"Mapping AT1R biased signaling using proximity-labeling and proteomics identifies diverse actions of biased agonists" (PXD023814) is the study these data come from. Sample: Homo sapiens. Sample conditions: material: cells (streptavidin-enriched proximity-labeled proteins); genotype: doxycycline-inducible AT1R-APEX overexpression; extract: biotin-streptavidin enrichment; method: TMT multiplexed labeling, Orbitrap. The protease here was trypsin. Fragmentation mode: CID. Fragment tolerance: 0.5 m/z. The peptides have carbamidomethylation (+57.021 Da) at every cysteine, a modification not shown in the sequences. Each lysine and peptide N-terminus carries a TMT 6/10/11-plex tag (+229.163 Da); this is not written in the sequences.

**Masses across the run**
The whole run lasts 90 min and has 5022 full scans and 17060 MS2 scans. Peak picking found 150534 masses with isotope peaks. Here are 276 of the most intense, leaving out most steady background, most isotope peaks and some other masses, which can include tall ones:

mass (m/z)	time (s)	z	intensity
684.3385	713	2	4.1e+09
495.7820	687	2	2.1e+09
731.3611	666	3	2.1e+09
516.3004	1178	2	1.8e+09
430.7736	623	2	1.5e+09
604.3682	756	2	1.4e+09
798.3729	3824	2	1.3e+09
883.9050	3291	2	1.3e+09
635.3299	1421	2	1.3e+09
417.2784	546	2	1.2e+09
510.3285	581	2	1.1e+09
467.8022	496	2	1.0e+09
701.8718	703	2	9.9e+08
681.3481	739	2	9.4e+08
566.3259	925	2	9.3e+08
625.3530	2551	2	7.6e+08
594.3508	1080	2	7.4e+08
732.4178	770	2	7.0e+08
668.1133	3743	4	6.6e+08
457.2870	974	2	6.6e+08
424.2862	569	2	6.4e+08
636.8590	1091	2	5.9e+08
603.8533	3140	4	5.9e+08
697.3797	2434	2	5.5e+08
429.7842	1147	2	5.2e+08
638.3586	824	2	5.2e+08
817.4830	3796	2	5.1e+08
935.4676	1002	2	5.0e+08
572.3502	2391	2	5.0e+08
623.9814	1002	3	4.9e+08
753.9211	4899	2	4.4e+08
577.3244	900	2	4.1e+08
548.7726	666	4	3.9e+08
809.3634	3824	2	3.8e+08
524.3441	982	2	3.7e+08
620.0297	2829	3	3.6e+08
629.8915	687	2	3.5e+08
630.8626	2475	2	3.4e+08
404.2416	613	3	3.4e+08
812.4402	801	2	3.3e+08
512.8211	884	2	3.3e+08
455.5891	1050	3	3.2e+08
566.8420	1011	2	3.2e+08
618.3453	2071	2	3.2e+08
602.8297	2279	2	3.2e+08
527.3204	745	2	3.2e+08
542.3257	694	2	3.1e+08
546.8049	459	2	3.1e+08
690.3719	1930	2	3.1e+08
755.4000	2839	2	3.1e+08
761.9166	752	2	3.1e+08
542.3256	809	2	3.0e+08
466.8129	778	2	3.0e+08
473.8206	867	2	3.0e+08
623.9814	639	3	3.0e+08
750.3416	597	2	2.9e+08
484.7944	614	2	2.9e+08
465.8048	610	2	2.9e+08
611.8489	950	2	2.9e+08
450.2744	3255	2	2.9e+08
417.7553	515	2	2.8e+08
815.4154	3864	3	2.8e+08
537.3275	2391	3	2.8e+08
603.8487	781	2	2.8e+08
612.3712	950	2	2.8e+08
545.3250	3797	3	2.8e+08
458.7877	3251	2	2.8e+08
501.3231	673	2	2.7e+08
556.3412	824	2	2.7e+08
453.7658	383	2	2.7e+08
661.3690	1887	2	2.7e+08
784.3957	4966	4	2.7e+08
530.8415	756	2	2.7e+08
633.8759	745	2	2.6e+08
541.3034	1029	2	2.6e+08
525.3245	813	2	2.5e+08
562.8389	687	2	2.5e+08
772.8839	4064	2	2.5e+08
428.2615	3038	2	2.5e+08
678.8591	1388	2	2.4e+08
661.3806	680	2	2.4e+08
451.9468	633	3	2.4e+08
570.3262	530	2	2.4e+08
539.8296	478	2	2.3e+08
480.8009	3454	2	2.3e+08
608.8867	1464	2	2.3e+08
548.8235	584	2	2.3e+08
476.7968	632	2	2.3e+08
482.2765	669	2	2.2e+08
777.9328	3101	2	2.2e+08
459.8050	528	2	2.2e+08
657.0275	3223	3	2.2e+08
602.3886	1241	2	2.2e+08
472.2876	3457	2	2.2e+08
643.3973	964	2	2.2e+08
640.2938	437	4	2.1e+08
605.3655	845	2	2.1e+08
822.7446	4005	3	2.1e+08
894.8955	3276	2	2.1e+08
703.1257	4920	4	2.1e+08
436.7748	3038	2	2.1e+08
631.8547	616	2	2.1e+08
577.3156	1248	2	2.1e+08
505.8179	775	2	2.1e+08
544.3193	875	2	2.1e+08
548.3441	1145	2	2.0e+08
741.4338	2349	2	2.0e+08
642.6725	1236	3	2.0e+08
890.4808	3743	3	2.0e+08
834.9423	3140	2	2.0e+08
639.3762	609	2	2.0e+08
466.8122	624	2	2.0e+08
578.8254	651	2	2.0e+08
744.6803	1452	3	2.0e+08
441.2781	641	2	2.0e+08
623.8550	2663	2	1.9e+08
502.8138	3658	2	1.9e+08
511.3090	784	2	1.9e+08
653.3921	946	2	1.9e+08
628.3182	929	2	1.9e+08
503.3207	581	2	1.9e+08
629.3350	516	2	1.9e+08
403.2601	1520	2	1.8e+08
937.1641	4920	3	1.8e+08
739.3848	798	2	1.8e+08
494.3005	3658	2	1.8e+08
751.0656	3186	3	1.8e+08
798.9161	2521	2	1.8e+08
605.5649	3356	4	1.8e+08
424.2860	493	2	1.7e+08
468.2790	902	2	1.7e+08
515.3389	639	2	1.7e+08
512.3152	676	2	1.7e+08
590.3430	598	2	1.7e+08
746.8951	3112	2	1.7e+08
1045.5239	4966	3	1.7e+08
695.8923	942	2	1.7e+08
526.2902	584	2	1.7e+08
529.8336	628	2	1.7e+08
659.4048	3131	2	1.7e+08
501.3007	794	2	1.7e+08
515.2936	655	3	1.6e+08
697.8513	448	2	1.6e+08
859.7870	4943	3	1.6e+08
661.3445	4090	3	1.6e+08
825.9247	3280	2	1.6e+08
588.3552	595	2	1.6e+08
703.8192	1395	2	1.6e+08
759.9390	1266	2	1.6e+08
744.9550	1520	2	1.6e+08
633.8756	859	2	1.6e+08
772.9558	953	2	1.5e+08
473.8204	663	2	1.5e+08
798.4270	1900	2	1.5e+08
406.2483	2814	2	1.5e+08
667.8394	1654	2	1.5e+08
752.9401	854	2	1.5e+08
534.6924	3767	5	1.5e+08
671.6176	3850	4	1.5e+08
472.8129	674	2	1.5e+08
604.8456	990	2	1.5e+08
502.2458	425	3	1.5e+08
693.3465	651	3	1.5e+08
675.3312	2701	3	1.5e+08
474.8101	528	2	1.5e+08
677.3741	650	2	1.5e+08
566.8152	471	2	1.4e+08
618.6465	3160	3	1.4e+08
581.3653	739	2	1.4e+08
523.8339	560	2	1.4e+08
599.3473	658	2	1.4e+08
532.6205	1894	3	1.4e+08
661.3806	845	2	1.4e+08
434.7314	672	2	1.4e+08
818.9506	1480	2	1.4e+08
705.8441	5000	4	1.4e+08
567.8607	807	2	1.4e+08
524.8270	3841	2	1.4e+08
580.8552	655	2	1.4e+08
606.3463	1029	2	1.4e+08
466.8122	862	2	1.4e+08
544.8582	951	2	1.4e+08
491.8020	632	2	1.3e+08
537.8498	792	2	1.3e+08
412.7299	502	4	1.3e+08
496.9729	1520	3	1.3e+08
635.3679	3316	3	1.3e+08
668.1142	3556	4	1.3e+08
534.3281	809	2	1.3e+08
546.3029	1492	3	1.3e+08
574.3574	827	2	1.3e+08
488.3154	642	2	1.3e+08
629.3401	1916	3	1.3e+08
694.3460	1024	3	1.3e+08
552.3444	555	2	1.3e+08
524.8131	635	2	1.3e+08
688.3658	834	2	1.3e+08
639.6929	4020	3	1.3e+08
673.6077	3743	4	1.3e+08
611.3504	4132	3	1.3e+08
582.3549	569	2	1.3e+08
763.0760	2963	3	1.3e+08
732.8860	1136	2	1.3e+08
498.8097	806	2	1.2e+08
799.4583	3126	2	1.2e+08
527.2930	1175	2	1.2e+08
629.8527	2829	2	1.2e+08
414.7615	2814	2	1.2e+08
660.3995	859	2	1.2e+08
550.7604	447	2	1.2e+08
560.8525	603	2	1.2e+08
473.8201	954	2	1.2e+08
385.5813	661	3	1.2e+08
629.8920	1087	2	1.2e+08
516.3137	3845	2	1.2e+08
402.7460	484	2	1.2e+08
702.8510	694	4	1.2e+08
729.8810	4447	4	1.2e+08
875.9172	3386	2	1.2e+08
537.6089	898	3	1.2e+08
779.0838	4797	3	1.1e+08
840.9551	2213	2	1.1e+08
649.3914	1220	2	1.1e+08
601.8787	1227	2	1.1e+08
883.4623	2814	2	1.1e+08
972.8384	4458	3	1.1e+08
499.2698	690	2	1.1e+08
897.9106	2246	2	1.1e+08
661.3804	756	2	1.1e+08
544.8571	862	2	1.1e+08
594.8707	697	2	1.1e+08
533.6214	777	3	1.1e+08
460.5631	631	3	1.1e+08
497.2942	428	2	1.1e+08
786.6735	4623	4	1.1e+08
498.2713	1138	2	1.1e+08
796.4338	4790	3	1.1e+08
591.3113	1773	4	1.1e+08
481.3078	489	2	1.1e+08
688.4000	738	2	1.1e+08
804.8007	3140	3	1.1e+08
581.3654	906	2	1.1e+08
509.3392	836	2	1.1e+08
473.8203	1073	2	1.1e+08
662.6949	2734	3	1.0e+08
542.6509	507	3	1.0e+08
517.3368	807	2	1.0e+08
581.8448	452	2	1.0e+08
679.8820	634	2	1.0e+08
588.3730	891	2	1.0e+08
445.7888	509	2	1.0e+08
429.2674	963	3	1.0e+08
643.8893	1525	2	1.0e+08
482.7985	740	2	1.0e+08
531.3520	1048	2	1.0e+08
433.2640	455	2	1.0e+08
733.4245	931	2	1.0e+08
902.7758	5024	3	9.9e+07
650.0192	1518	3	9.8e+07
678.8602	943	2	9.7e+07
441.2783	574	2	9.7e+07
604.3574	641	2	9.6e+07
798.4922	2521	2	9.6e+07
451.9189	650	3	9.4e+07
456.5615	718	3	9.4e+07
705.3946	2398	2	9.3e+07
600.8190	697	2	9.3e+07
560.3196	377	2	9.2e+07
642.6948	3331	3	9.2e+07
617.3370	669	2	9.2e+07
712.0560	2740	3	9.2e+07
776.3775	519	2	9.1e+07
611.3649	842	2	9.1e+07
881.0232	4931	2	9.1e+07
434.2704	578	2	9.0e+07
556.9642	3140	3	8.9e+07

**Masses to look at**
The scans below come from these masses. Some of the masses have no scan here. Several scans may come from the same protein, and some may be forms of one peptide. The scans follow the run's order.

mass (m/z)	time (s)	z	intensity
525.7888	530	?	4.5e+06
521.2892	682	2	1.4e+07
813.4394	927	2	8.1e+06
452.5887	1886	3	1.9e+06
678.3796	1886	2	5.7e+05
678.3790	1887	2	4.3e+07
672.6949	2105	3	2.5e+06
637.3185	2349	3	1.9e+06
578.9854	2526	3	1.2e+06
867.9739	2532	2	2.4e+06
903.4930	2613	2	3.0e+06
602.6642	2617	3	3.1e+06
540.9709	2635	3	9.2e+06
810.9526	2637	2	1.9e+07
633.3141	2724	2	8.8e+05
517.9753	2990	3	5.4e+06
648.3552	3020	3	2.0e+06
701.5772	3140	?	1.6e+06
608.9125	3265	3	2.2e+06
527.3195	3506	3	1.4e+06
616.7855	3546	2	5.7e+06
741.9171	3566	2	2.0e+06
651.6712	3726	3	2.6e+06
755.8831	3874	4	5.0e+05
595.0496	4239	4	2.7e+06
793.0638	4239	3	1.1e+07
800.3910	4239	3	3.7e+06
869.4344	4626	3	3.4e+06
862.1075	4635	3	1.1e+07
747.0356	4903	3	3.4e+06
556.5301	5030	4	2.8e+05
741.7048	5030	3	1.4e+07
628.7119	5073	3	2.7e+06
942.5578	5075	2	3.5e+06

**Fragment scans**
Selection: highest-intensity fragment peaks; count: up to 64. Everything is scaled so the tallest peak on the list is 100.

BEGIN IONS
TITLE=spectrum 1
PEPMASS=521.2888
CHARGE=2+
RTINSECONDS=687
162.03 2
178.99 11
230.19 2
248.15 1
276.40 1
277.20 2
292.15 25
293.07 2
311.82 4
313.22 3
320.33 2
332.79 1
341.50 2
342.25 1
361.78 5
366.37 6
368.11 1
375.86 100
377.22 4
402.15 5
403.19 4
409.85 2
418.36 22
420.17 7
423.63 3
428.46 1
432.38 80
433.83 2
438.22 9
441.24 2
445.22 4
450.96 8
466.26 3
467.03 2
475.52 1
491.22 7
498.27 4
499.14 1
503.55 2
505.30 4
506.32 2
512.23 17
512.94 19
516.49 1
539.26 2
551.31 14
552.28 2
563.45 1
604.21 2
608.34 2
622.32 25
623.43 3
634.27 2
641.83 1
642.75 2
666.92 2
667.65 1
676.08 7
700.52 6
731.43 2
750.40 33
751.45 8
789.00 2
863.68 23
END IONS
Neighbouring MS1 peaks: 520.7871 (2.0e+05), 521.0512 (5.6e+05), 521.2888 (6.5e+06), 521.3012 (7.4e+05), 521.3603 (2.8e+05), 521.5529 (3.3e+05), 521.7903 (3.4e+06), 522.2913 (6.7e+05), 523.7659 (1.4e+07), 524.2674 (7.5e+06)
Candidates: {"AHIAQLC": 0.98}
Ions assigned:
* 178.99 = y(1)
* 292.15 = y(2)
* 375.86 = b(5)²⁺
* 402.15 = y(3)-H2O
* 432.38 = b(6)²⁺
* 438.22 = b(2)
* 491.22 = y(4)
* 512.23 = prec-H2O²⁺
* 551.31 = b(3)
* 552.28 = b(3) M+1
* 622.32 = b(4)
* 623.43 = b(4) M+1
* 750.40 = b(5)
* 751.45 = b(5) M+1
* 863.68 = b(6)

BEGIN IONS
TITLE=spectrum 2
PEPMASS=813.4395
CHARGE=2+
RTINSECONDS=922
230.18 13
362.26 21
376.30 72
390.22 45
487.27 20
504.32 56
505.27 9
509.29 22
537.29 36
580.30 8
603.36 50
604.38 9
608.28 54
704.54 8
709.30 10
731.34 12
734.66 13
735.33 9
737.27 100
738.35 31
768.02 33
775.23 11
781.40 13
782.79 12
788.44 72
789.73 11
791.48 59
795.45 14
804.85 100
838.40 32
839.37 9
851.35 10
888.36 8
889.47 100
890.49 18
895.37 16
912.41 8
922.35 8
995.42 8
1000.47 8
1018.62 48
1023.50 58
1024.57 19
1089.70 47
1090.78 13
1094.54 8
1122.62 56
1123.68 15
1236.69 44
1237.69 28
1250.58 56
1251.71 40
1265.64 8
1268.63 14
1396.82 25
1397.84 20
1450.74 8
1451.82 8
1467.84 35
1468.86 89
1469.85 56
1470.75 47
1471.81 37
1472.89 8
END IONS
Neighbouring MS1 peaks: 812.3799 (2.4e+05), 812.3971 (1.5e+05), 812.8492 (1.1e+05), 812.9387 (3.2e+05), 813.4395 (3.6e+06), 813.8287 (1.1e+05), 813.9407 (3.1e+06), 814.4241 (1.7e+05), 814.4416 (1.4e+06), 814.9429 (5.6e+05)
Candidates: {"CFAETGQVQK": 0.99}
Ions assigned:
* 362.26 = a(1)
* 376.30 = y(1)
* 390.22 = b(1)
* 487.27 = y(2)-NH3
* 504.32 = y(2)
* 505.27 = y(2) M+1
* 509.29 = a(2)
* 537.29 = b(2)
* 580.30 = a(3)
* 603.36 = y(3)
* 604.38 = y(3) M+1
* 608.28 = b(3)
* 709.30 = a(4)
* 731.34 = y(4)
* 737.27 = b(4)
* 738.35 = b(4) M+1
* 788.44 = y(5)
* 838.40 = b(5)
* 839.37 = b(5) M+1
* 889.47 = y(6)
* 890.49 = y(6) M+1
* 895.37 = b(6)
* 995.42 = a(7)
* 1000.47 = y(7)-H2O
* 1018.62 = y(7)
* 1023.50 = b(7)
* 1024.57 = b(7) M+1
* 1089.70 = y(8)
* 1090.78 = y(8) M+1
* 1094.54 = a(8)
* 1122.62 = b(8)
* 1123.68 = b(8) M+1
* 1236.69 = y(9)
* 1237.69 = y(9) M+1
* 1250.58 = b(9)
* 1251.71 = b(9) M+1

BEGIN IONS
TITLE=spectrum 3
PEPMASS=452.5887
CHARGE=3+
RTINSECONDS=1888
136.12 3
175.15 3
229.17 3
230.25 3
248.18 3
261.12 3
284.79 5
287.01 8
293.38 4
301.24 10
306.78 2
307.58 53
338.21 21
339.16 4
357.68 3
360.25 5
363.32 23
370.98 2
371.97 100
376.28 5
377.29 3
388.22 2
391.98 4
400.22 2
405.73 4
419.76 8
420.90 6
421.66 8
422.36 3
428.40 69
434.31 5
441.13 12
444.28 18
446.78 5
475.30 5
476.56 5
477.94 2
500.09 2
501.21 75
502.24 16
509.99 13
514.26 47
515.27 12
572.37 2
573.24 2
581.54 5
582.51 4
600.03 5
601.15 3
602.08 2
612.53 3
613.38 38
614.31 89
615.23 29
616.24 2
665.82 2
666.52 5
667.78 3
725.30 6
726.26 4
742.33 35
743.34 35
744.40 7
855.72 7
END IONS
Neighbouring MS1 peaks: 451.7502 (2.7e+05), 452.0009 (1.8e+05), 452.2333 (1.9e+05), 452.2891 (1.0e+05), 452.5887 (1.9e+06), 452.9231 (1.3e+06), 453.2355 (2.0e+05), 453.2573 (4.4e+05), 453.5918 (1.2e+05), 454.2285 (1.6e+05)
Candidates: {"VANVELYYR": 0.99}
Ions assigned:
* 136.12 = immonium Y
* 175.15 = y(1)
* 301.24 = a(1)
* 307.58 = y(4)²⁺ or b(4)²⁺
* 338.21 = y(2)
* 371.97 = b(5)²⁺ or y(5)²⁺
* 400.22 = b(2)
* 421.66 = y(6)²⁺
* 428.40 = b(6)²⁺
* 501.21 = y(3)
* 502.24 = y(3) M+1
* 509.99 = b(7)²⁺
* 514.26 = b(3) or y(8)²⁺
* 613.38 = b(4)
* 614.31 = y(4)
* 615.23 = y(4) M+1
* 742.33 = b(5)

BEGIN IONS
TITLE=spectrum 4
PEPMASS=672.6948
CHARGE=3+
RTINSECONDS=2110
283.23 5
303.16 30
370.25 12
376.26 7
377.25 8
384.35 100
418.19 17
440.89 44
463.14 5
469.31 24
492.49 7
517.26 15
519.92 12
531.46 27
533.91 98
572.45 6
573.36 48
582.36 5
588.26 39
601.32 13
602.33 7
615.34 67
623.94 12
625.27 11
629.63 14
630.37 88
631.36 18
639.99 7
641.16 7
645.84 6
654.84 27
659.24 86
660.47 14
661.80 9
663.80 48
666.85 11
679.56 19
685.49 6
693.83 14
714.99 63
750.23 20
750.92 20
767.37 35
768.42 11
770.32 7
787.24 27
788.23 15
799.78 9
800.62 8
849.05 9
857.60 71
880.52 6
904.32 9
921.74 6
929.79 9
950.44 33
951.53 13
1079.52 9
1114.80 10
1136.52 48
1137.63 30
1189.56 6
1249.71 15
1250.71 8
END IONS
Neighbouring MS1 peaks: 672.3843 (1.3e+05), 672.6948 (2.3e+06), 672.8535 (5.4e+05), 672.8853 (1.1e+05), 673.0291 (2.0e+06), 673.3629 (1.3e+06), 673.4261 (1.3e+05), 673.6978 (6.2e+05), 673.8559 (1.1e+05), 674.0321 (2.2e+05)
Candidates: {"STLVHLGEYQAAVDGAR": 0.99}
Ions assigned:
* 303.16 = y(3)
* 384.35 = b(5)²⁺
* 418.19 = y(4) or b(2)
* 440.89 = b(6)²⁺
* 463.14 = y(13)³⁺
* 469.31 = b(7)²⁺
* 517.26 = y(5)
* 531.46 = y(10)-H2O²⁺ or b(3)
* 533.91 = b(8)²⁺ or y(15)³⁺
* 588.26 = y(6)
* 615.34 = b(9)²⁺
* 625.27 = y(12)²⁺
* 630.37 = b(4)
* 631.36 = b(4) M+1
* 659.24 = y(7)
* 666.85 = prec-H2O³⁺
* 679.56 = b(10)²⁺
* 693.83 = y(13)²⁺
* 714.99 = b(11)²⁺
* 750.23 = b(12)²⁺
* 767.37 = b(5)
* 768.42 = b(5) M+1
* 770.32 = y(8)-NH3
* 787.24 = y(8)
* 788.23 = y(8) M+1
* 799.78 = y(15)²⁺ or b(13)²⁺
* 857.60 = b(14)²⁺
* 880.52 = b(6)
* 921.74 = b(16)²⁺
* 950.44 = y(9)
* 951.53 = y(9) M+1
* 1079.52 = y(10)
* 1136.52 = y(11)
* 1137.63 = y(11) M+1
* 1249.71 = y(12)
* 1250.71 = y(12) M+1

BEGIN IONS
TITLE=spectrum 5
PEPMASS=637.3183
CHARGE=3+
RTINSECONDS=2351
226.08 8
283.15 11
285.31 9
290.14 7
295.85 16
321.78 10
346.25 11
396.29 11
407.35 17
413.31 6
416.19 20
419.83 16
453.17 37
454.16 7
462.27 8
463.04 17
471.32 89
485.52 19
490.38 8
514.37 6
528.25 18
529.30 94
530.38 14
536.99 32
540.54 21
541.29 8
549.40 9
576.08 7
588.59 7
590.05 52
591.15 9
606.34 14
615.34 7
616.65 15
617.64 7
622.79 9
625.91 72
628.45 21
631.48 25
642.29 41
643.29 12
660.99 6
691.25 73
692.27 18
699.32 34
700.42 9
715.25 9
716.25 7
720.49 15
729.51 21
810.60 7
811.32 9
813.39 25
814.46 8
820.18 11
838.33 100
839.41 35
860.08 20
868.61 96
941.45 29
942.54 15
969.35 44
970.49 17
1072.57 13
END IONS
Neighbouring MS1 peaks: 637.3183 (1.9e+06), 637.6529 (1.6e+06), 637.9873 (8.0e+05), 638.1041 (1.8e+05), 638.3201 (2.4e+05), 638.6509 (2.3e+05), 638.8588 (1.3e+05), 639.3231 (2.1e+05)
Candidates: {"DAILGNQMFTHYDR": 0.99}
Ions assigned:
* 290.14 = y(2)
* 346.25 = y(5)²⁺
* 416.19 = b(2)
* 419.83 = y(6)²⁺
* 453.17 = y(3)
* 454.16 = y(3) M+1
* 462.27 = b(7)-H2O²⁺
* 471.32 = b(7)²⁺
* 529.30 = b(3)
* 530.38 = b(3) M+1
* 536.99 = b(8)²⁺
* 549.40 = y(8)²⁺
* 590.05 = y(4)
* 591.15 = y(4) M+1
* 606.34 = y(9)²⁺
* 631.48 = prec-H2O³⁺
* 642.29 = b(4)
* 643.29 = b(4) M+1
* 660.99 = b(10)²⁺
* 691.25 = y(5)
* 692.27 = y(5) M+1
* 699.32 = b(5)
* 700.42 = b(5) M+1
* 720.49 = b(11)-H2O²⁺
* 729.51 = b(11)²⁺
* 811.32 = b(12)²⁺
* 813.39 = b(6)
* 814.46 = b(6) M+1
* 838.33 = y(6)
* 839.41 = y(6) M+1
* 868.61 = b(13)²⁺
* 941.45 = b(7)
* 942.54 = b(7) M+1
* 969.35 = y(7)
* 970.49 = y(7) M+1
* 1072.57 = b(8)

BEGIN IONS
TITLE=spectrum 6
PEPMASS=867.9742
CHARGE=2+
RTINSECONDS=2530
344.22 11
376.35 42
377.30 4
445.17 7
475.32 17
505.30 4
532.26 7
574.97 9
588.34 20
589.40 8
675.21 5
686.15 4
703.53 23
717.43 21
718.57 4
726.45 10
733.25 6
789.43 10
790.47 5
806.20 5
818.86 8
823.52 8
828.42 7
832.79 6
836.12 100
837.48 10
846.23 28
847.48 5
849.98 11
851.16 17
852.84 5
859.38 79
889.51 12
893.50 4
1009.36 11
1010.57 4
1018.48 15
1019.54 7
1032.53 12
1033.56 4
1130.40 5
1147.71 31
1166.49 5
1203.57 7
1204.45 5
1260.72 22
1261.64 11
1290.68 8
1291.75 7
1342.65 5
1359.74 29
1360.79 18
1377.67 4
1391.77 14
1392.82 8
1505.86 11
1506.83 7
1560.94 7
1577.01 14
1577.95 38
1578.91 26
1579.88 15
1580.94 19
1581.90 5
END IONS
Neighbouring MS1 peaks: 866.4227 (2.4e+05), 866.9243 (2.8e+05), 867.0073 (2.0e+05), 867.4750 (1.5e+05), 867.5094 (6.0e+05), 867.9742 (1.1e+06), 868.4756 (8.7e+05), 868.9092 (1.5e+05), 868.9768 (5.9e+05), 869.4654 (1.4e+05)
Candidates: {"NTSGNWEELVK": 0.99}
Ions assigned:
* 344.22 = b(1)
* 376.35 = y(1)
* 377.30 = y(1) M+1
* 445.17 = b(2)
* 475.32 = y(2)
* 532.26 = b(3)
* 588.34 = y(3)
* 703.53 = b(5)
* 717.43 = y(4)
* 718.57 = y(4) M+1
* 828.42 = y(5)-H2O
* 859.38 = prec-H2O²⁺
* 889.51 = b(6)
* 1018.48 = b(7)
* 1019.54 = b(7) M+1
* 1032.53 = y(6)
* 1033.56 = y(6) M+1
* 1130.40 = b(8)-NH3
* 1147.71 = b(8)
* 1203.57 = y(8)
* 1204.45 = y(8) M+1
* 1260.72 = b(9)
* 1261.64 = b(9) M+1
* 1290.68 = y(9)
* 1291.75 = y(9) M+1
* 1342.65 = b(10)-NH3
* 1359.74 = b(10)
* 1360.79 = b(10) M+1
* 1391.77 = y(10)
* 1392.82 = y(10) M+1

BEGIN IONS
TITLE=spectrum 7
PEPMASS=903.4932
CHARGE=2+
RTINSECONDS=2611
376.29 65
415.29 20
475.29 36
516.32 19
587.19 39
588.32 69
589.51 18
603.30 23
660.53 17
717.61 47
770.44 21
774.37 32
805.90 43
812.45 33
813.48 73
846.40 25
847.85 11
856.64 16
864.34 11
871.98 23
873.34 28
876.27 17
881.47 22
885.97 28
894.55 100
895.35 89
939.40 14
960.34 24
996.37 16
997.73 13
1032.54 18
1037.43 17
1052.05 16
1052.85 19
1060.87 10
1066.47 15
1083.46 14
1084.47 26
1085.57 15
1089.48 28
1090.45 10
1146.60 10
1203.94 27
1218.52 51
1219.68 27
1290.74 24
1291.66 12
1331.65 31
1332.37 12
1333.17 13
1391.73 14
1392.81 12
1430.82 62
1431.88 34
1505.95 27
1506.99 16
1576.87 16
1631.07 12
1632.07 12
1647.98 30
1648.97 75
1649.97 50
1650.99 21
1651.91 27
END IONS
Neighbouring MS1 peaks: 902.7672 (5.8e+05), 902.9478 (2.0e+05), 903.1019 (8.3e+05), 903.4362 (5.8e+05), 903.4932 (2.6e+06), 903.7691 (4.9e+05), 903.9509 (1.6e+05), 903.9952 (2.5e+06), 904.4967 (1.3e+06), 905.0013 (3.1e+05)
Against scan 6, this peptide measures about 71.04 Da heavier. Shared peaks include scan 6's y(1), y(2), y(3), y(4), y(6), y(9) and y(10). Shifted by that mass: scan 6's b(1) to 415.29 (b(2) here), b(2) to 516.32 (b(3) here), b(3) to 603.30 (b(4) here), b(5) to 774.37 (b(6) here), b(6) to 960.34 (b(7) here).
Candidates: {"ANTSGNWEELVK": 0.99}
Ions assigned:
* 376.29 = y(1)
* 415.29 = b(2)
* 475.29 = y(2)
* 516.32 = b(3)
* 588.32 = y(3)
* 589.51 = y(3) M+1
* 603.30 = b(4)
* 660.53 = b(5)
* 717.61 = y(4)
* 774.37 = b(6)
* 846.40 = y(5)
* 894.55 = prec-H2O²⁺
* 960.34 = b(7)
* 1032.54 = y(6)
* 1089.48 = b(8)
* 1090.45 = b(8) M+1
* 1146.60 = y(7)
* 1218.52 = b(9)
* 1219.68 = b(9) M+1
* 1290.74 = y(9)
* 1291.66 = y(9) M+1
* 1331.65 = b(10)
* 1391.73 = y(10)
* 1392.81 = y(10) M+1
* 1430.82 = b(11)
* 1431.88 = b(11) M+1
* 1505.95 = y(11)
* 1506.99 = y(11) M+1

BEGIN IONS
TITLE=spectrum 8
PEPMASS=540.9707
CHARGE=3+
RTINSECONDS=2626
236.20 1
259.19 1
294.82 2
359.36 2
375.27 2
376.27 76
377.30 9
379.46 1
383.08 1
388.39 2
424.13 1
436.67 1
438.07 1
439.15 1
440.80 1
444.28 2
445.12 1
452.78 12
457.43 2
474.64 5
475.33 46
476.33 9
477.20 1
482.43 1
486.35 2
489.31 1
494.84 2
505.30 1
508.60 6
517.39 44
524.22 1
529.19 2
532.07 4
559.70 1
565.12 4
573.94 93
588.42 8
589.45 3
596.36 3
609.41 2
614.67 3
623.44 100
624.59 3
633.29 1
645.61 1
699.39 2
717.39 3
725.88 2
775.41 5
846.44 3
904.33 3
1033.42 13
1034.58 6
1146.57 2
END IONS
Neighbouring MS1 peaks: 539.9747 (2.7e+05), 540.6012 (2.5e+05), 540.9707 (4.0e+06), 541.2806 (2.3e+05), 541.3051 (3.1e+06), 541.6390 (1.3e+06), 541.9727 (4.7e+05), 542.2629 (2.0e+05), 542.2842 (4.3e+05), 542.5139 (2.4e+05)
Against scan 6, this peptide measures about 114.04 Da lighter. Shared peaks include that scan's y(1), y(3) and y(4). Shifted by that mass: that scan's b(6) to 775.41 (b(5) here), b(7) to 904.33 (b(6) here), b(8) to 1033.42 (b(7) here).
Candidates: {"TSGNWEELVK": 0.99}
Ions assigned:
* 294.82 = y(3)²⁺
* 376.27 = y(1)
* 377.30 = y(1) M+1
* 452.78 = b(6)²⁺
* 475.33 = y(2) or b(3)
* 573.94 = y(7)²⁺ or b(8)²⁺
* 588.42 = y(3)
* 623.44 = b(9)²⁺
* 717.39 = y(4)
* 775.41 = b(5)
* 846.44 = y(5)
* 904.33 = b(6)
* 1033.42 = b(7)
* 1034.58 = b(7) M+1

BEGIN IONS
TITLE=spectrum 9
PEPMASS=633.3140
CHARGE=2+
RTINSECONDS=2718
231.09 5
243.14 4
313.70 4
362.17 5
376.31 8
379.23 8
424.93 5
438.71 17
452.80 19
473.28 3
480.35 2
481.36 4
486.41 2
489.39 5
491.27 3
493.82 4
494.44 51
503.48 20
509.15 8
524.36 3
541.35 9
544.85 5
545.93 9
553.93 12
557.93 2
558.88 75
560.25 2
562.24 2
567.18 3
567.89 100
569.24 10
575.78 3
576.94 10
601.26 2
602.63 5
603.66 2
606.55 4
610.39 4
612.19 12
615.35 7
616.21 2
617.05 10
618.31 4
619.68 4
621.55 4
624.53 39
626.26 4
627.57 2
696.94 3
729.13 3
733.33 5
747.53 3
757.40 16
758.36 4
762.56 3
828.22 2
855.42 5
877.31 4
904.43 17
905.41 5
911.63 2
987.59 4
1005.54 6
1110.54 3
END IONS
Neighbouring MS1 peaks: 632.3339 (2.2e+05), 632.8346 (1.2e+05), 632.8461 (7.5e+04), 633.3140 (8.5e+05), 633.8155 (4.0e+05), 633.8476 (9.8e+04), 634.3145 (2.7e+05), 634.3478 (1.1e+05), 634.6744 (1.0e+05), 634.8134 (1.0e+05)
Candidates: {"AHMGMFTEL": 0.99}
Ions assigned:
* 243.14 = y(2)-H2O
* 362.17 = y(3)
* 452.80 = b(6)²⁺
* 491.27 = y(4)-H2O
* 494.44 = b(7)-H2O²⁺
* 503.48 = b(7)²⁺
* 509.15 = y(4)
* 541.35 = a(3)
* 558.88 = b(8)-H2O²⁺
* 567.89 = b(8)²⁺
* 569.24 = b(3)
* 624.53 = prec-H2O²⁺
* 626.26 = b(4)
* 757.40 = b(5)
* 758.36 = b(5) M+1
* 904.43 = b(6)
* 905.41 = b(6) M+1
* 987.59 = b(7)-H2O
* 1005.54 = b(7)

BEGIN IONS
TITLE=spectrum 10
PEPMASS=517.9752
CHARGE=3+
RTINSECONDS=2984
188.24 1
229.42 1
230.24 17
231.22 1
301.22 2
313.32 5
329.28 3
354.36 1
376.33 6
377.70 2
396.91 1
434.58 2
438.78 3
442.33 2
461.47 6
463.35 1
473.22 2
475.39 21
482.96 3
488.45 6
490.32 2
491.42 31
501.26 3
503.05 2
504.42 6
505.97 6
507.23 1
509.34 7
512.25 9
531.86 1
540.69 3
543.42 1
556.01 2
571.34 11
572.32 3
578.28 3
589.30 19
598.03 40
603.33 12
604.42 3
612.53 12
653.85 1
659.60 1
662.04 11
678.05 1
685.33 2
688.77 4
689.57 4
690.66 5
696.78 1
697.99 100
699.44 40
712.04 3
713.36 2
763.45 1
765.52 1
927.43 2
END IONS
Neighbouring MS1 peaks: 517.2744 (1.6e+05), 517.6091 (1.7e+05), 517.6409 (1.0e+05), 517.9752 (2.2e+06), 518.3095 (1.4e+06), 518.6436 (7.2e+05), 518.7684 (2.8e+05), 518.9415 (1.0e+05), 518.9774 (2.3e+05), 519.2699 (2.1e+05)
Candidates: unassigned

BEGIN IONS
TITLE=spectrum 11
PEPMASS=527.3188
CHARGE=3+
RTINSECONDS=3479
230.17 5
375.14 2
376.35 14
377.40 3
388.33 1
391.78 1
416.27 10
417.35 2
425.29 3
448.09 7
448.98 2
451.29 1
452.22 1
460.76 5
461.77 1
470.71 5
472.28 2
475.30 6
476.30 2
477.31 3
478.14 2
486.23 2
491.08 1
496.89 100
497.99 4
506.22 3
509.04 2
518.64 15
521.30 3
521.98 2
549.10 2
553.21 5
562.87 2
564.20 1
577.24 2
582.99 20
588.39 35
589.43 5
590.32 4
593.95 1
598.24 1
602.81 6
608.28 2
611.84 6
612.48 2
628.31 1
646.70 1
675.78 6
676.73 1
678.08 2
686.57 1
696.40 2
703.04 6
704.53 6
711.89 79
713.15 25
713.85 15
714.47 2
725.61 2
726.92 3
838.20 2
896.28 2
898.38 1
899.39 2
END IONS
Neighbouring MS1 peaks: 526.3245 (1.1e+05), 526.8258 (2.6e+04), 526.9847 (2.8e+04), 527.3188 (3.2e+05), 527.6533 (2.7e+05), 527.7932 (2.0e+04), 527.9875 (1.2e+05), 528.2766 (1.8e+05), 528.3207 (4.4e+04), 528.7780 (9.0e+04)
Candidates: {"GELVGGLDIVK and a sodium ion in place of a proton (+21.982 Da), position not fixed by the fragments": 0.90}
Ions assigned:
* 376.35 = y(1)
* 377.40 = y(1) M+1
* 416.27 = b(2)
* 417.35 = b(2) M+1
* 475.30 = y(2)
* 476.30 = y(2) M+1
* 496.89 = b(8)²⁺
* 553.21 = b(9)²⁺
* 582.99 = y(9)²⁺
* 588.39 = y(3)
* 589.43 = y(3) M+1
* 602.81 = b(10)²⁺

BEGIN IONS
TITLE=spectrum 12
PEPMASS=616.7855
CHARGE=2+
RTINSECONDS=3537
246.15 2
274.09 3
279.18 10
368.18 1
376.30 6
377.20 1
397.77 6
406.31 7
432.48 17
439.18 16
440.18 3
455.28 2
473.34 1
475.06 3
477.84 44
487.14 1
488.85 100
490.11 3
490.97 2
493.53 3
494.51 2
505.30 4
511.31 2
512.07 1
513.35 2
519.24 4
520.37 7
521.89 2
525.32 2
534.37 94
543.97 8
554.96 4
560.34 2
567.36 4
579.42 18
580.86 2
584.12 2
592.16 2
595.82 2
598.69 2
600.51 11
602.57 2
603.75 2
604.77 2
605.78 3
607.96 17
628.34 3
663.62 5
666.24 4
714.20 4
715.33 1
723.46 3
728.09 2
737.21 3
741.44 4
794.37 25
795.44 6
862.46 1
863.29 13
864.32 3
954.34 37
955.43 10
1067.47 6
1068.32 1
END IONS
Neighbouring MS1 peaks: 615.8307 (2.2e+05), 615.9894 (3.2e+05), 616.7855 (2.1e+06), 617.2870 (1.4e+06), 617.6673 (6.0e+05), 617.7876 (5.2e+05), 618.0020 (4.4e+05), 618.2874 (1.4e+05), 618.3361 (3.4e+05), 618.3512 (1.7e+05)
Candidates: {"ECFGACLF": 0.99}
Ions assigned:
* 279.18 = y(2)
* 439.18 = y(3)
* 440.18 = y(3) M+1
* 519.24 = b(2)
* 567.36 = y(5)
* 607.96 = prec-H2O²⁺
* 666.24 = b(3)
* 723.46 = b(4)
* 794.37 = b(5)
* 795.44 = b(5) M+1
* 954.34 = b(6)
* 955.43 = b(6) M+1
* 1067.47 = b(7)
* 1068.32 = b(7) M+1

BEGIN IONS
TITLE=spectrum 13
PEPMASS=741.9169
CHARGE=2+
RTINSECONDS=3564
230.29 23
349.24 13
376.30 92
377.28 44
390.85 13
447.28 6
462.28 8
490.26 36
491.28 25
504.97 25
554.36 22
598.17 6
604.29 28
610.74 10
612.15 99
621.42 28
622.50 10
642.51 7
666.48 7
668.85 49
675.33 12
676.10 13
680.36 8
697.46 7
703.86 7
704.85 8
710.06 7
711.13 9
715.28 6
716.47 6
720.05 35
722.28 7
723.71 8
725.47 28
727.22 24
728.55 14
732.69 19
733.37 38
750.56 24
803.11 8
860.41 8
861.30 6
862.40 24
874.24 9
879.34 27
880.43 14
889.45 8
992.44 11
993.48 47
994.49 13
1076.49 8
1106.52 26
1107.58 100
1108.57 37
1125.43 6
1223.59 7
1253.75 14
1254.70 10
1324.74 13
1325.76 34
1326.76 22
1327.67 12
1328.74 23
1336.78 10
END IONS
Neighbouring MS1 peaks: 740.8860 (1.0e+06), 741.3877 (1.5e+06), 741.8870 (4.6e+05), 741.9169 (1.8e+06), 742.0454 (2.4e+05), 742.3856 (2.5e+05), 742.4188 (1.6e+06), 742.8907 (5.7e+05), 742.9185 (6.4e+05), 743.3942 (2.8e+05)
Candidates: {"FIMEELDK": 0.99}
Ions assigned:
* 349.24 = a(1)
* 376.30 = y(1)
* 462.28 = a(2)
* 490.26 = b(2)
* 491.28 = y(2)
* 604.29 = y(3)
* 621.42 = b(3)
* 622.50 = b(3) M+1
* 715.28 = y(4)-H2O
* 732.69 = prec-H2O²⁺
* 733.37 = y(4)
* 862.40 = y(5)
* 879.34 = b(5)
* 880.43 = b(5) M+1
* 992.44 = b(6)
* 993.48 = y(6)
* 994.49 = y(6) M+1
* 1106.52 = y(7)
* 1107.58 = b(7)
* 1108.57 = b(7) M+1

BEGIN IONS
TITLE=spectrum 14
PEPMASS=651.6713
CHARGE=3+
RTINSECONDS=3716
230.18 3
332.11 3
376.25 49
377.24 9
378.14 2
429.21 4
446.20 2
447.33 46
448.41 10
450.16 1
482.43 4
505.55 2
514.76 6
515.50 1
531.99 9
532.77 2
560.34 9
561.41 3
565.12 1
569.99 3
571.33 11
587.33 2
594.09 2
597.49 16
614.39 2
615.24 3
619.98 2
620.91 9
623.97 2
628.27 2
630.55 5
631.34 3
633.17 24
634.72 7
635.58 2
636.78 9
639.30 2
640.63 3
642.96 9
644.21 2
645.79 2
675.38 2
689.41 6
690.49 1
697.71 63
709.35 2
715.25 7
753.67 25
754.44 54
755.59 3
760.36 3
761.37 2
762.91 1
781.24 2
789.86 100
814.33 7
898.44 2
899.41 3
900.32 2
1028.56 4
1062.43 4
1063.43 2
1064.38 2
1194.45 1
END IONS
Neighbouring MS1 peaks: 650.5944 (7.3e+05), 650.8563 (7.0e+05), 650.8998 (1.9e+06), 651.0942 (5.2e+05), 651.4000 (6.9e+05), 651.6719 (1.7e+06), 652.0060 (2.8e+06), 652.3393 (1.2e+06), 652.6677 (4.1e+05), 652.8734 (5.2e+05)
Candidates: {"CAQMNEVMAELAK": 0.99}
Ions assigned:
* 376.25 = y(1)
* 377.24 = y(1) M+1
* 429.21 = y(2)-H2O
* 447.33 = y(2)
* 448.41 = y(2) M+1
* 482.43 = b(6)²⁺
* 531.99 = b(7)²⁺
* 560.34 = y(3)
* 561.41 = y(3) M+1
* 571.33 = b(3)-H2O
* 597.49 = b(8)²⁺
* 633.17 = b(9)²⁺
* 689.41 = y(4)
* 690.49 = y(4) M+1
* 697.71 = b(10)²⁺
* 753.67 = b(11)²⁺
* 760.36 = y(5)
* 761.37 = y(5) M+1
* 789.86 = b(12)²⁺
* 1062.43 = b(7)
* 1063.43 = b(7) M+1

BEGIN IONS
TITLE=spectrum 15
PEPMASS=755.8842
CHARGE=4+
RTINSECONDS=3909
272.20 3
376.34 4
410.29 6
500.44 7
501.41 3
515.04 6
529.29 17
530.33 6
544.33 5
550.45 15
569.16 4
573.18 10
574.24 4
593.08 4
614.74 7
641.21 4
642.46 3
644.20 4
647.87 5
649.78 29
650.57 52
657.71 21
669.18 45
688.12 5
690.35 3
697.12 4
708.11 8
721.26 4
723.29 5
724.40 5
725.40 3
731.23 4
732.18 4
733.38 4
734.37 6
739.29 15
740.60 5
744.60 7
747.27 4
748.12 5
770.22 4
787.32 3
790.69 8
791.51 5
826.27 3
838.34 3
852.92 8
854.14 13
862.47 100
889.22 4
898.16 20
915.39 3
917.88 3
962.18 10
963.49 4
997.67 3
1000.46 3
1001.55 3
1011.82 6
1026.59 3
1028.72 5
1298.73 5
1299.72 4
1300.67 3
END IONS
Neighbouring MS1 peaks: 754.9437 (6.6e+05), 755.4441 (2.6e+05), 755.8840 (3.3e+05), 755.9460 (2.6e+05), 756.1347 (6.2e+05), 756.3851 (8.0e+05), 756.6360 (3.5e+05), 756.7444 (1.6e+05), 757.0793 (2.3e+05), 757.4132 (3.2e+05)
Candidates: {"WIPLSSDAQAPLAQPESPTASAGDEPR": 0.99}
Ions assigned:
* 272.20 = y(2)
* 529.29 = b(2)
* 530.33 = b(2) M+1
* 550.45 = b(8)²⁺
* 573.18 = y(5)
* 574.24 = y(5) M+1
* 644.20 = y(6)
* 649.78 = b(10)²⁺
* 657.71 = y(13)²⁺
* 731.23 = y(7)
* 739.29 = b(4)
* 790.69 = b(13)²⁺
* 1298.73 = b(10)
* 1299.72 = b(10) M+1

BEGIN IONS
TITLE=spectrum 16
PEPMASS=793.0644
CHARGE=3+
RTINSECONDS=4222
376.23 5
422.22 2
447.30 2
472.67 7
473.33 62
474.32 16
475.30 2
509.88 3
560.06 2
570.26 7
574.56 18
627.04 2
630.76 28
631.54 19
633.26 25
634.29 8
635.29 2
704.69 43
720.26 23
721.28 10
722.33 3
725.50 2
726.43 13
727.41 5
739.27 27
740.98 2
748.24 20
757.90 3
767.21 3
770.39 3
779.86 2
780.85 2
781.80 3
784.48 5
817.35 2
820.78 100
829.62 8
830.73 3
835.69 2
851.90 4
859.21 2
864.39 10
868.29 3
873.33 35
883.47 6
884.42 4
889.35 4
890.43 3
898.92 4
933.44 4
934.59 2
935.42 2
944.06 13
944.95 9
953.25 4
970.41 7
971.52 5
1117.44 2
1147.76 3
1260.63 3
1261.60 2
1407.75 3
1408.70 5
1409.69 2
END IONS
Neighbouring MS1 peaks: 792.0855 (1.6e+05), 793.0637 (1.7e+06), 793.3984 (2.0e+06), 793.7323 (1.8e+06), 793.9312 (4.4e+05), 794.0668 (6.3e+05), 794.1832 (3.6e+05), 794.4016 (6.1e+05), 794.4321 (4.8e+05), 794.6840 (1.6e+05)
Candidates: {"GDPQVYEELFSYSCPK": 0.99}
Ions assigned:
* 376.23 = y(1)
* 473.33 = y(2)
* 474.32 = y(2) M+1
* 574.56 = b(8)²⁺
* 630.76 = b(9)²⁺
* 633.26 = y(3)
* 634.29 = y(3) M+1
* 704.69 = b(10)²⁺
* 720.26 = y(4)
* 721.28 = y(4) M+1
* 726.43 = b(5)
* 727.41 = b(5) M+1
* 739.27 = b(11)-H2O²⁺ or b(11)-NH3²⁺
* 748.24 = b(11)²⁺
* 820.78 = b(12)-H2O²⁺
* 864.39 = b(13)-H2O²⁺ or b(13)-NH3²⁺
* 873.33 = b(13)²⁺
* 883.47 = y(5)
* 884.42 = y(5) M+1
* 889.35 = b(6)
* 890.43 = b(6) M+1
* 944.06 = b(14)-H2O²⁺
* 970.41 = y(6)
* 971.52 = y(6) M+1
* 1117.44 = y(7)
* 1260.63 = b(9)
* 1261.60 = b(9) M+1
* 1407.75 = b(10)

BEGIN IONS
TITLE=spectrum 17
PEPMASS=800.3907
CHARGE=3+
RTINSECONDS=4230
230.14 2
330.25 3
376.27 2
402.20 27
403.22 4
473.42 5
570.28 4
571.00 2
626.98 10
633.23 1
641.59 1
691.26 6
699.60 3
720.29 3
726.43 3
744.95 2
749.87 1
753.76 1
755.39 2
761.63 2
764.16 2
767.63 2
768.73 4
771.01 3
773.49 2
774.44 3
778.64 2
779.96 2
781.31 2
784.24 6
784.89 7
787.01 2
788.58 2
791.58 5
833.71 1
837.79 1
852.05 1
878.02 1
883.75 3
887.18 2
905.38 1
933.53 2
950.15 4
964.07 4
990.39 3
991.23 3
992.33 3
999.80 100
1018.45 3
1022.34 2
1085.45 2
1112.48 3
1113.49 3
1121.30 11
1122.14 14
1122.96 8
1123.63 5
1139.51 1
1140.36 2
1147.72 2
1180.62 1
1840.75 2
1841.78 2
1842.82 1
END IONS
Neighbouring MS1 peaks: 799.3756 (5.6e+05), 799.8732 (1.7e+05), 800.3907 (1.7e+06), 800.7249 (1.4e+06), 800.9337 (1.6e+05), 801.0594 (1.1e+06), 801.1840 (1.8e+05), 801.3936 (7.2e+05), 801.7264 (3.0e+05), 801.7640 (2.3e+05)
Candidates: none found

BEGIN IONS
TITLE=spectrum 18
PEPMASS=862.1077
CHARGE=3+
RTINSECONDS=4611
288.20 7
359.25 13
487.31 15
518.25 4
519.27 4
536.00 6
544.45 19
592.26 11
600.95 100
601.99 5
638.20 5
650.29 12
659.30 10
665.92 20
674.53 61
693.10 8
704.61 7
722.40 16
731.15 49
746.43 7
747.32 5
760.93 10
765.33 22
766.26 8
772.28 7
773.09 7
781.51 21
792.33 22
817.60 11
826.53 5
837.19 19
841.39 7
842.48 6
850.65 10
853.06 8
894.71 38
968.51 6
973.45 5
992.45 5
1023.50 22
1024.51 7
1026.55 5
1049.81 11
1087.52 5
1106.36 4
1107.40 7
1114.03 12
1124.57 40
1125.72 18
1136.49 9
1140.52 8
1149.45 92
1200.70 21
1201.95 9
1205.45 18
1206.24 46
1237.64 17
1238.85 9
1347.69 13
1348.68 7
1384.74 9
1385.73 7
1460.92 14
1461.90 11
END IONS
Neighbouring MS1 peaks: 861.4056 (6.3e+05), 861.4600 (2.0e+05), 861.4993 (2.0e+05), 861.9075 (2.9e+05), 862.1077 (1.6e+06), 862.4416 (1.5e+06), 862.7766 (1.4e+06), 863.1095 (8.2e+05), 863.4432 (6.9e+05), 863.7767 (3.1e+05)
Candidates: {"SVNESLNNLFITEEDYQALR": 0.99}
Ions assigned:
* 288.20 = y(2)
* 359.25 = y(3)
* 487.31 = y(4)
* 544.45 = b(8)²⁺
* 600.95 = b(9)²⁺
* 650.29 = y(5)
* 659.30 = b(4)
* 674.53 = b(10)²⁺
* 693.10 = y(11)²⁺
* 722.40 = b(11)-H2O²⁺ or b(11)-NH3²⁺
* 731.15 = b(11)²⁺
* 746.43 = b(5)
* 765.33 = y(6)
* 766.26 = y(6) M+1
* 781.51 = b(12)²⁺
* 837.19 = b(13)-H2O²⁺
* 973.45 = b(7)
* 1023.50 = y(8)
* 1024.51 = y(8) M+1
* 1049.81 = b(16)²⁺
* 1087.52 = b(8)
* 1114.03 = b(17)²⁺
* 1124.57 = y(9)
* 1125.72 = y(9) M+1
* 1149.45 = b(18)²⁺
* 1200.70 = b(9)
* 1205.45 = b(19)²⁺
* 1237.64 = y(10)
* 1347.69 = b(10)
* 1348.68 = b(10) M+1
* 1384.74 = y(11)
* 1385.73 = y(11) M+1
* 1460.92 = b(11)
* 1461.90 = b(11) M+1

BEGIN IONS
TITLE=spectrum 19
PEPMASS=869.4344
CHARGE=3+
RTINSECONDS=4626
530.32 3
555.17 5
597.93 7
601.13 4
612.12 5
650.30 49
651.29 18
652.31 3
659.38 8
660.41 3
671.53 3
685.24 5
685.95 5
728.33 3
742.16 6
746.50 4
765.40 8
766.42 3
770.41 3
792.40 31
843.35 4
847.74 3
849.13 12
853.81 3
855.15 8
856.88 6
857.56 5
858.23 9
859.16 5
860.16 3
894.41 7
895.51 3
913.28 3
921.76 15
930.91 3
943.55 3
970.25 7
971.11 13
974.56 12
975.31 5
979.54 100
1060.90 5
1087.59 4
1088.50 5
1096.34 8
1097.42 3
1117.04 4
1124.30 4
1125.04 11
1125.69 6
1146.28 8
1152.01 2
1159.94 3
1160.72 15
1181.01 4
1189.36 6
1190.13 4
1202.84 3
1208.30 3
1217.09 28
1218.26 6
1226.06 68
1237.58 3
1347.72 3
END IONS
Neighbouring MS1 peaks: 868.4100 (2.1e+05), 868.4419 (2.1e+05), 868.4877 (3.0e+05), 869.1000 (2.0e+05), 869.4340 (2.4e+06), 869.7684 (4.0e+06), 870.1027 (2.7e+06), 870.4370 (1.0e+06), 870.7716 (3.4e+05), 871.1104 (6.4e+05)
Relative to scan 18, the neutral mass is about 21.98 Da heavier. Shared peaks include scan 18's b(4), b(5), b(10), y(5) and y(6).
Candidates: {"SVNESLNNLFITEEDYQALR with a sodium ion in place of a proton (+21.982 Da) (unlocalised)": 0.90}
Ions assigned:
* 530.32 = b(3)
* 650.30 = y(5)
* 651.29 = y(5) M+1
* 659.38 = b(4)
* 660.41 = b(4) M+1
* 728.33 = b(5)-H2O
* 746.50 = b(5)
* 765.40 = y(6)
* 766.42 = y(6) M+1
* 856.88 = b(13)²⁺
* 894.41 = y(7)
* 895.51 = y(7) M+1
* 921.76 = b(14)²⁺
* 930.91 = y(15)²⁺
* 974.56 = y(16)²⁺
* 1347.72 = b(10)

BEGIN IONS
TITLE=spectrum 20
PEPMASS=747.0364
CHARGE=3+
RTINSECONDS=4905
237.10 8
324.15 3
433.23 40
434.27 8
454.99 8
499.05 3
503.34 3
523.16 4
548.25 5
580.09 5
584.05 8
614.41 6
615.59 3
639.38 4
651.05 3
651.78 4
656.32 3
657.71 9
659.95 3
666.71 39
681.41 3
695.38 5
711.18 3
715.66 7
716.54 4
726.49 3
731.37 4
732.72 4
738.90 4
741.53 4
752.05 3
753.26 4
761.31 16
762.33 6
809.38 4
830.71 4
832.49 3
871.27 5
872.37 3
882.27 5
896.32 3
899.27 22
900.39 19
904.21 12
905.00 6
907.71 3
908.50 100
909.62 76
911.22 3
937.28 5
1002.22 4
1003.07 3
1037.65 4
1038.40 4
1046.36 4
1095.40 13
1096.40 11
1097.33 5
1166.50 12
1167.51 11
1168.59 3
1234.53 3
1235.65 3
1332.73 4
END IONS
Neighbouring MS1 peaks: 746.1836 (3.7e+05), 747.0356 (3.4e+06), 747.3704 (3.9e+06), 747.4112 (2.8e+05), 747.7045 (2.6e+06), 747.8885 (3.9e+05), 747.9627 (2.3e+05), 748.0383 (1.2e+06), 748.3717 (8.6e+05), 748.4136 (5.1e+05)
Candidates: {"AVDVFFPPEAQNDFPVAM[Oxidation]": 0.99}
Ions assigned:
* 237.10 = y(2)
* 433.23 = y(4)
* 434.27 = y(4) M+1
* 454.99 = b(6)²⁺
* 614.41 = b(4)
* 615.59 = b(4) M+1
* 695.38 = y(6)
* 761.31 = b(5)
* 762.33 = b(5) M+1
* 809.38 = y(7)
* 904.21 = b(14)²⁺
* 908.50 = b(6)
* 1037.65 = b(17)²⁺
* 1234.53 = y(11)
* 1235.65 = y(11) M+1

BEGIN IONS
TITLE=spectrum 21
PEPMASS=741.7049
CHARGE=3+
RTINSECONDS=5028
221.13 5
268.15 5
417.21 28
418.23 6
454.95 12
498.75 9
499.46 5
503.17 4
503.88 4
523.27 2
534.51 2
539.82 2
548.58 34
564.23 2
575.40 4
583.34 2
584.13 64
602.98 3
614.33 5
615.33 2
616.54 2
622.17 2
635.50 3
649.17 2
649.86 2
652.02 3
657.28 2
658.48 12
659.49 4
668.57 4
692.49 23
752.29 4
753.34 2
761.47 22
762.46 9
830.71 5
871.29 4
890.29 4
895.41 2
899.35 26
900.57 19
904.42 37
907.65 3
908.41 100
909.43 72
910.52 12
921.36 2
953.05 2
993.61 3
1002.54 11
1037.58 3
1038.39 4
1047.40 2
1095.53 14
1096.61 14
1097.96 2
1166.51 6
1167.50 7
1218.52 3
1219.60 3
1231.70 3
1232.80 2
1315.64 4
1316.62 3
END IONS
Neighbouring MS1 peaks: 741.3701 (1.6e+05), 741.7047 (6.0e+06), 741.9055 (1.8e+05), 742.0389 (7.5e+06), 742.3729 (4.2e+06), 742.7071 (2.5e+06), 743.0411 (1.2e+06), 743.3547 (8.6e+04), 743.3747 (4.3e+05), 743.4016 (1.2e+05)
Relative to scan 20, this peptide measures about 15.99 Da lighter. Shared peaks include that scan's b(4), b(5), b(6), b(6)²⁺ and b(17)²⁺. Moved by the same mass: that scan's y(2) to 221.13, y(4) to 417.21, y(11) to 1218.52.
Candidates: {"AVDVFFPPEAQNDFPVAM": 0.99}
Ions assigned:
* 221.13 = y(2)
* 417.21 = y(4)
* 418.23 = y(4) M+1
* 454.95 = b(6)²⁺
* 564.23 = y(5)
* 614.33 = b(4)
* 615.33 = b(4) M+1
* 616.54 = b(9)²⁺
* 652.02 = b(10)²⁺
* 761.47 = b(5)
* 762.46 = b(5) M+1
* 904.42 = b(14)²⁺ or y(8)-NH3
* 908.41 = b(6)
* 909.43 = b(6) M+1
* 921.36 = y(8)
* 1037.58 = b(17)²⁺
* 1218.52 = y(11)
* 1231.70 = b(9)
* 1232.80 = b(9) M+1
* 1315.64 = y(12)
* 1316.62 = y(12) M+1

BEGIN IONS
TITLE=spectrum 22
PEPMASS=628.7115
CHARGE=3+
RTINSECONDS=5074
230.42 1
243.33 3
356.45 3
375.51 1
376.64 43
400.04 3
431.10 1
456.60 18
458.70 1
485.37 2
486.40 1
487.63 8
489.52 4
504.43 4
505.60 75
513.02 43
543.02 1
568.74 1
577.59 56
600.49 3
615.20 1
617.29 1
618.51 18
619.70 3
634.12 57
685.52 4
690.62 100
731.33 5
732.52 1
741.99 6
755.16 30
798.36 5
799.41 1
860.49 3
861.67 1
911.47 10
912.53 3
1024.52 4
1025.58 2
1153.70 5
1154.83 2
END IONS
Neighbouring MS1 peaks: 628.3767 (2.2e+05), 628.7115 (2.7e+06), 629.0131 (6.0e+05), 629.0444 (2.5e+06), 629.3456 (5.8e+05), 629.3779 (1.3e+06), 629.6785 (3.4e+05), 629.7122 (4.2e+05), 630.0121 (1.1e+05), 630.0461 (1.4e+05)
Candidates: {"DLPNELIELLEK": 0.90}
Ions assigned:
* 456.60 = b(6)²⁺
* 487.63 = y(6)²⁺
* 505.60 = y(2)
* 513.02 = b(7)²⁺
* 577.59 = b(8)²⁺
* 600.49 = y(3)-H2O
* 618.51 = y(3)
* 619.70 = y(3) M+1
* 634.12 = b(9)²⁺
* 690.62 = b(10)²⁺
* 731.33 = y(4)
* 732.52 = y(4) M+1
* 755.16 = b(11)²⁺
* 798.36 = b(5)
* 799.41 = b(5) M+1
* 860.49 = y(5)
* 861.67 = y(5) M+1
* 911.47 = b(6)
* 912.53 = b(6) M+1
* 1024.52 = b(7)
* 1025.58 = b(7) M+1
* 1153.70 = b(8)
* 1154.83 = b(8) M+1

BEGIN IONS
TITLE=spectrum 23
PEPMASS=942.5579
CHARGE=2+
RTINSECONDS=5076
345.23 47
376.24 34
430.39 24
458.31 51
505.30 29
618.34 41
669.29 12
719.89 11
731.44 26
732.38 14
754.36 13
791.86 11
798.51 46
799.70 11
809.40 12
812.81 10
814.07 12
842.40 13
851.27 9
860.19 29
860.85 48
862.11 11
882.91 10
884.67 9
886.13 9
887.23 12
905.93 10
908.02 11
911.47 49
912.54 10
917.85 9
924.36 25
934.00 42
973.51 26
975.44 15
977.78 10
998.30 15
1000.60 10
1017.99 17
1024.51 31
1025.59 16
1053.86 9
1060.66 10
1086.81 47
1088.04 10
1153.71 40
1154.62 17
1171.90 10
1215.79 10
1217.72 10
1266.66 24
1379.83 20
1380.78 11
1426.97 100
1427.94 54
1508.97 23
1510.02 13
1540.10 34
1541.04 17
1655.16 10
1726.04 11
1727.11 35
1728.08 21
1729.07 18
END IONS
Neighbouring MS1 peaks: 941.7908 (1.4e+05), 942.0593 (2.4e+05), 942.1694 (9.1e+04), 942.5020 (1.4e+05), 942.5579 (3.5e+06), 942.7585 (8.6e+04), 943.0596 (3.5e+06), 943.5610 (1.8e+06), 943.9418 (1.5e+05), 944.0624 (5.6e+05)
The same neutral mass as scan 22, at another charge and at about the same time. Recurring here: scan 22's b(5), b(6), b(7), b(8), y(2), y(3), y(4) and y(5).
Candidates: {"DLPNELIELLEK": 0.99}
Ions assigned:
* 345.23 = b(1)
* 376.24 = y(1)
* 430.39 = a(2)
* 458.31 = b(2)
* 505.30 = y(2)
* 618.34 = y(3)
* 669.29 = b(4)
* 731.44 = y(4)
* 732.38 = y(4) M+1
* 798.51 = b(5)
* 799.70 = b(5) M+1
* 860.85 = y(5)
* 911.47 = b(6)
* 912.54 = b(6) M+1
* 934.00 = prec-H2O²⁺
* 973.51 = y(6)
* 1024.51 = b(7)
* 1025.59 = b(7) M+1
* 1086.81 = y(7)
* 1153.71 = b(8)
* 1154.62 = b(8) M+1
* 1215.79 = y(8)
* 1266.66 = b(9)
* 1379.83 = b(10)
* 1380.78 = b(10) M+1
* 1426.97 = y(10)
* 1427.94 = y(10) M+1
* 1508.97 = b(11)
* 1510.02 = b(11) M+1
* 1540.10 = y(11)
* 1541.04 = y(11) M+1

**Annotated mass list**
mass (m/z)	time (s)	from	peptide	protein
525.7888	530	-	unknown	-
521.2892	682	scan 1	AHIAQLC	CLTC (or a close relative)
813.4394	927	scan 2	CFAETGQVQK	CLTC
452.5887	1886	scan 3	VANVELYYR	CLTC
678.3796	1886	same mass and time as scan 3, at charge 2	VANVELYYR	CLTC
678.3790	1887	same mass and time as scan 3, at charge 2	VANVELYYR	CLTC
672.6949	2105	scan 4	STLVHLGEYQAAVDGAR	CLTC
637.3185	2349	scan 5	DAILGNQMFTHYDR	CLTC
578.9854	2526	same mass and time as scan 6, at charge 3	NTSGNWEELVK	CLTC
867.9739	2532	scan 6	NTSGNWEELVK	CLTC
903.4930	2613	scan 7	ANTSGNWEELVK	CLTC
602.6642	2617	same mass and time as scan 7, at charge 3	ANTSGNWEELVK	CLTC
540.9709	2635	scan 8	TSGNWEELVK	CLTC
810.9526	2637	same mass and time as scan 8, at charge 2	TSGNWEELVK	CLTC
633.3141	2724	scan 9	AHMGMFTEL	CLTC (or a close relative)
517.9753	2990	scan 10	unknown	-
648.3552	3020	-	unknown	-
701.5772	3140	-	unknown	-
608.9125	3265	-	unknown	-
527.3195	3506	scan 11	GELVGGLDIVK with a sodium ion in place of a proton (+21.982 Da); the site is not settled	GLRX3
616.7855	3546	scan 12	ECFGACLF	CLTC
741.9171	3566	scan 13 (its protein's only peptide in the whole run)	FIMEELDK	PANX1 (rests on one peptide)
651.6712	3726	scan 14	CAQMNEVMAELAK	GLRX3
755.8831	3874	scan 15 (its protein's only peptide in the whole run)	WIPLSSDAQAPLAQPESPTASAGDEPR	OTUD7B (rests on one peptide)
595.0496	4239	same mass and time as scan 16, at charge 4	GDPQVYEELFSYSCPK	EIF3L
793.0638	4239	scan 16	GDPQVYEELFSYSCPK	EIF3L
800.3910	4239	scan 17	unknown	-
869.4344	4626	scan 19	SVNESLNNLFITEEDYQALR, carrying a sodium ion in place of a proton (+21.982 Da) at an undetermined site	CLTC
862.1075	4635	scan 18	SVNESLNNLFITEEDYQALR	CLTC
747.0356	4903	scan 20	AVDVFFPPEAQNDFPVAM[Oxidation]	CLTC (or a close relative)
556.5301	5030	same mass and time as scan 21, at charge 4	AVDVFFPPEAQNDFPVAM	CLTC (or a close relative)
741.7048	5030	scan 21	AVDVFFPPEAQNDFPVAM	CLTC (or a close relative)
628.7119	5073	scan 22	DLPNELIELLEK	CLTC (or a close relative)
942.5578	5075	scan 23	DLPNELIELLEK	CLTC (or a close relative)

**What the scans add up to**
- Scans 1, 2, 3, 4, 5, 6, 7, 8, 9, 12, 18, 19, 20, 21, 22 and 23: 13 peptides of Clathrin heavy chain 1 (CLTC, Q00610). These scans cover residues 247-264, 491-500, 597-617, 999-1010, 1144-1155, 1229-1245, 1312-1320, 1398-1406, 1462-1481 and 1564-1571 of its 1675 residues. 4 of the peptides could also come from a close relative.
- Scans 11 and 14: 2 peptides of Glutaredoxin-3 (GLRX3, O76003). These scans cover residues 46-58 and 309-319 of its 335 residues.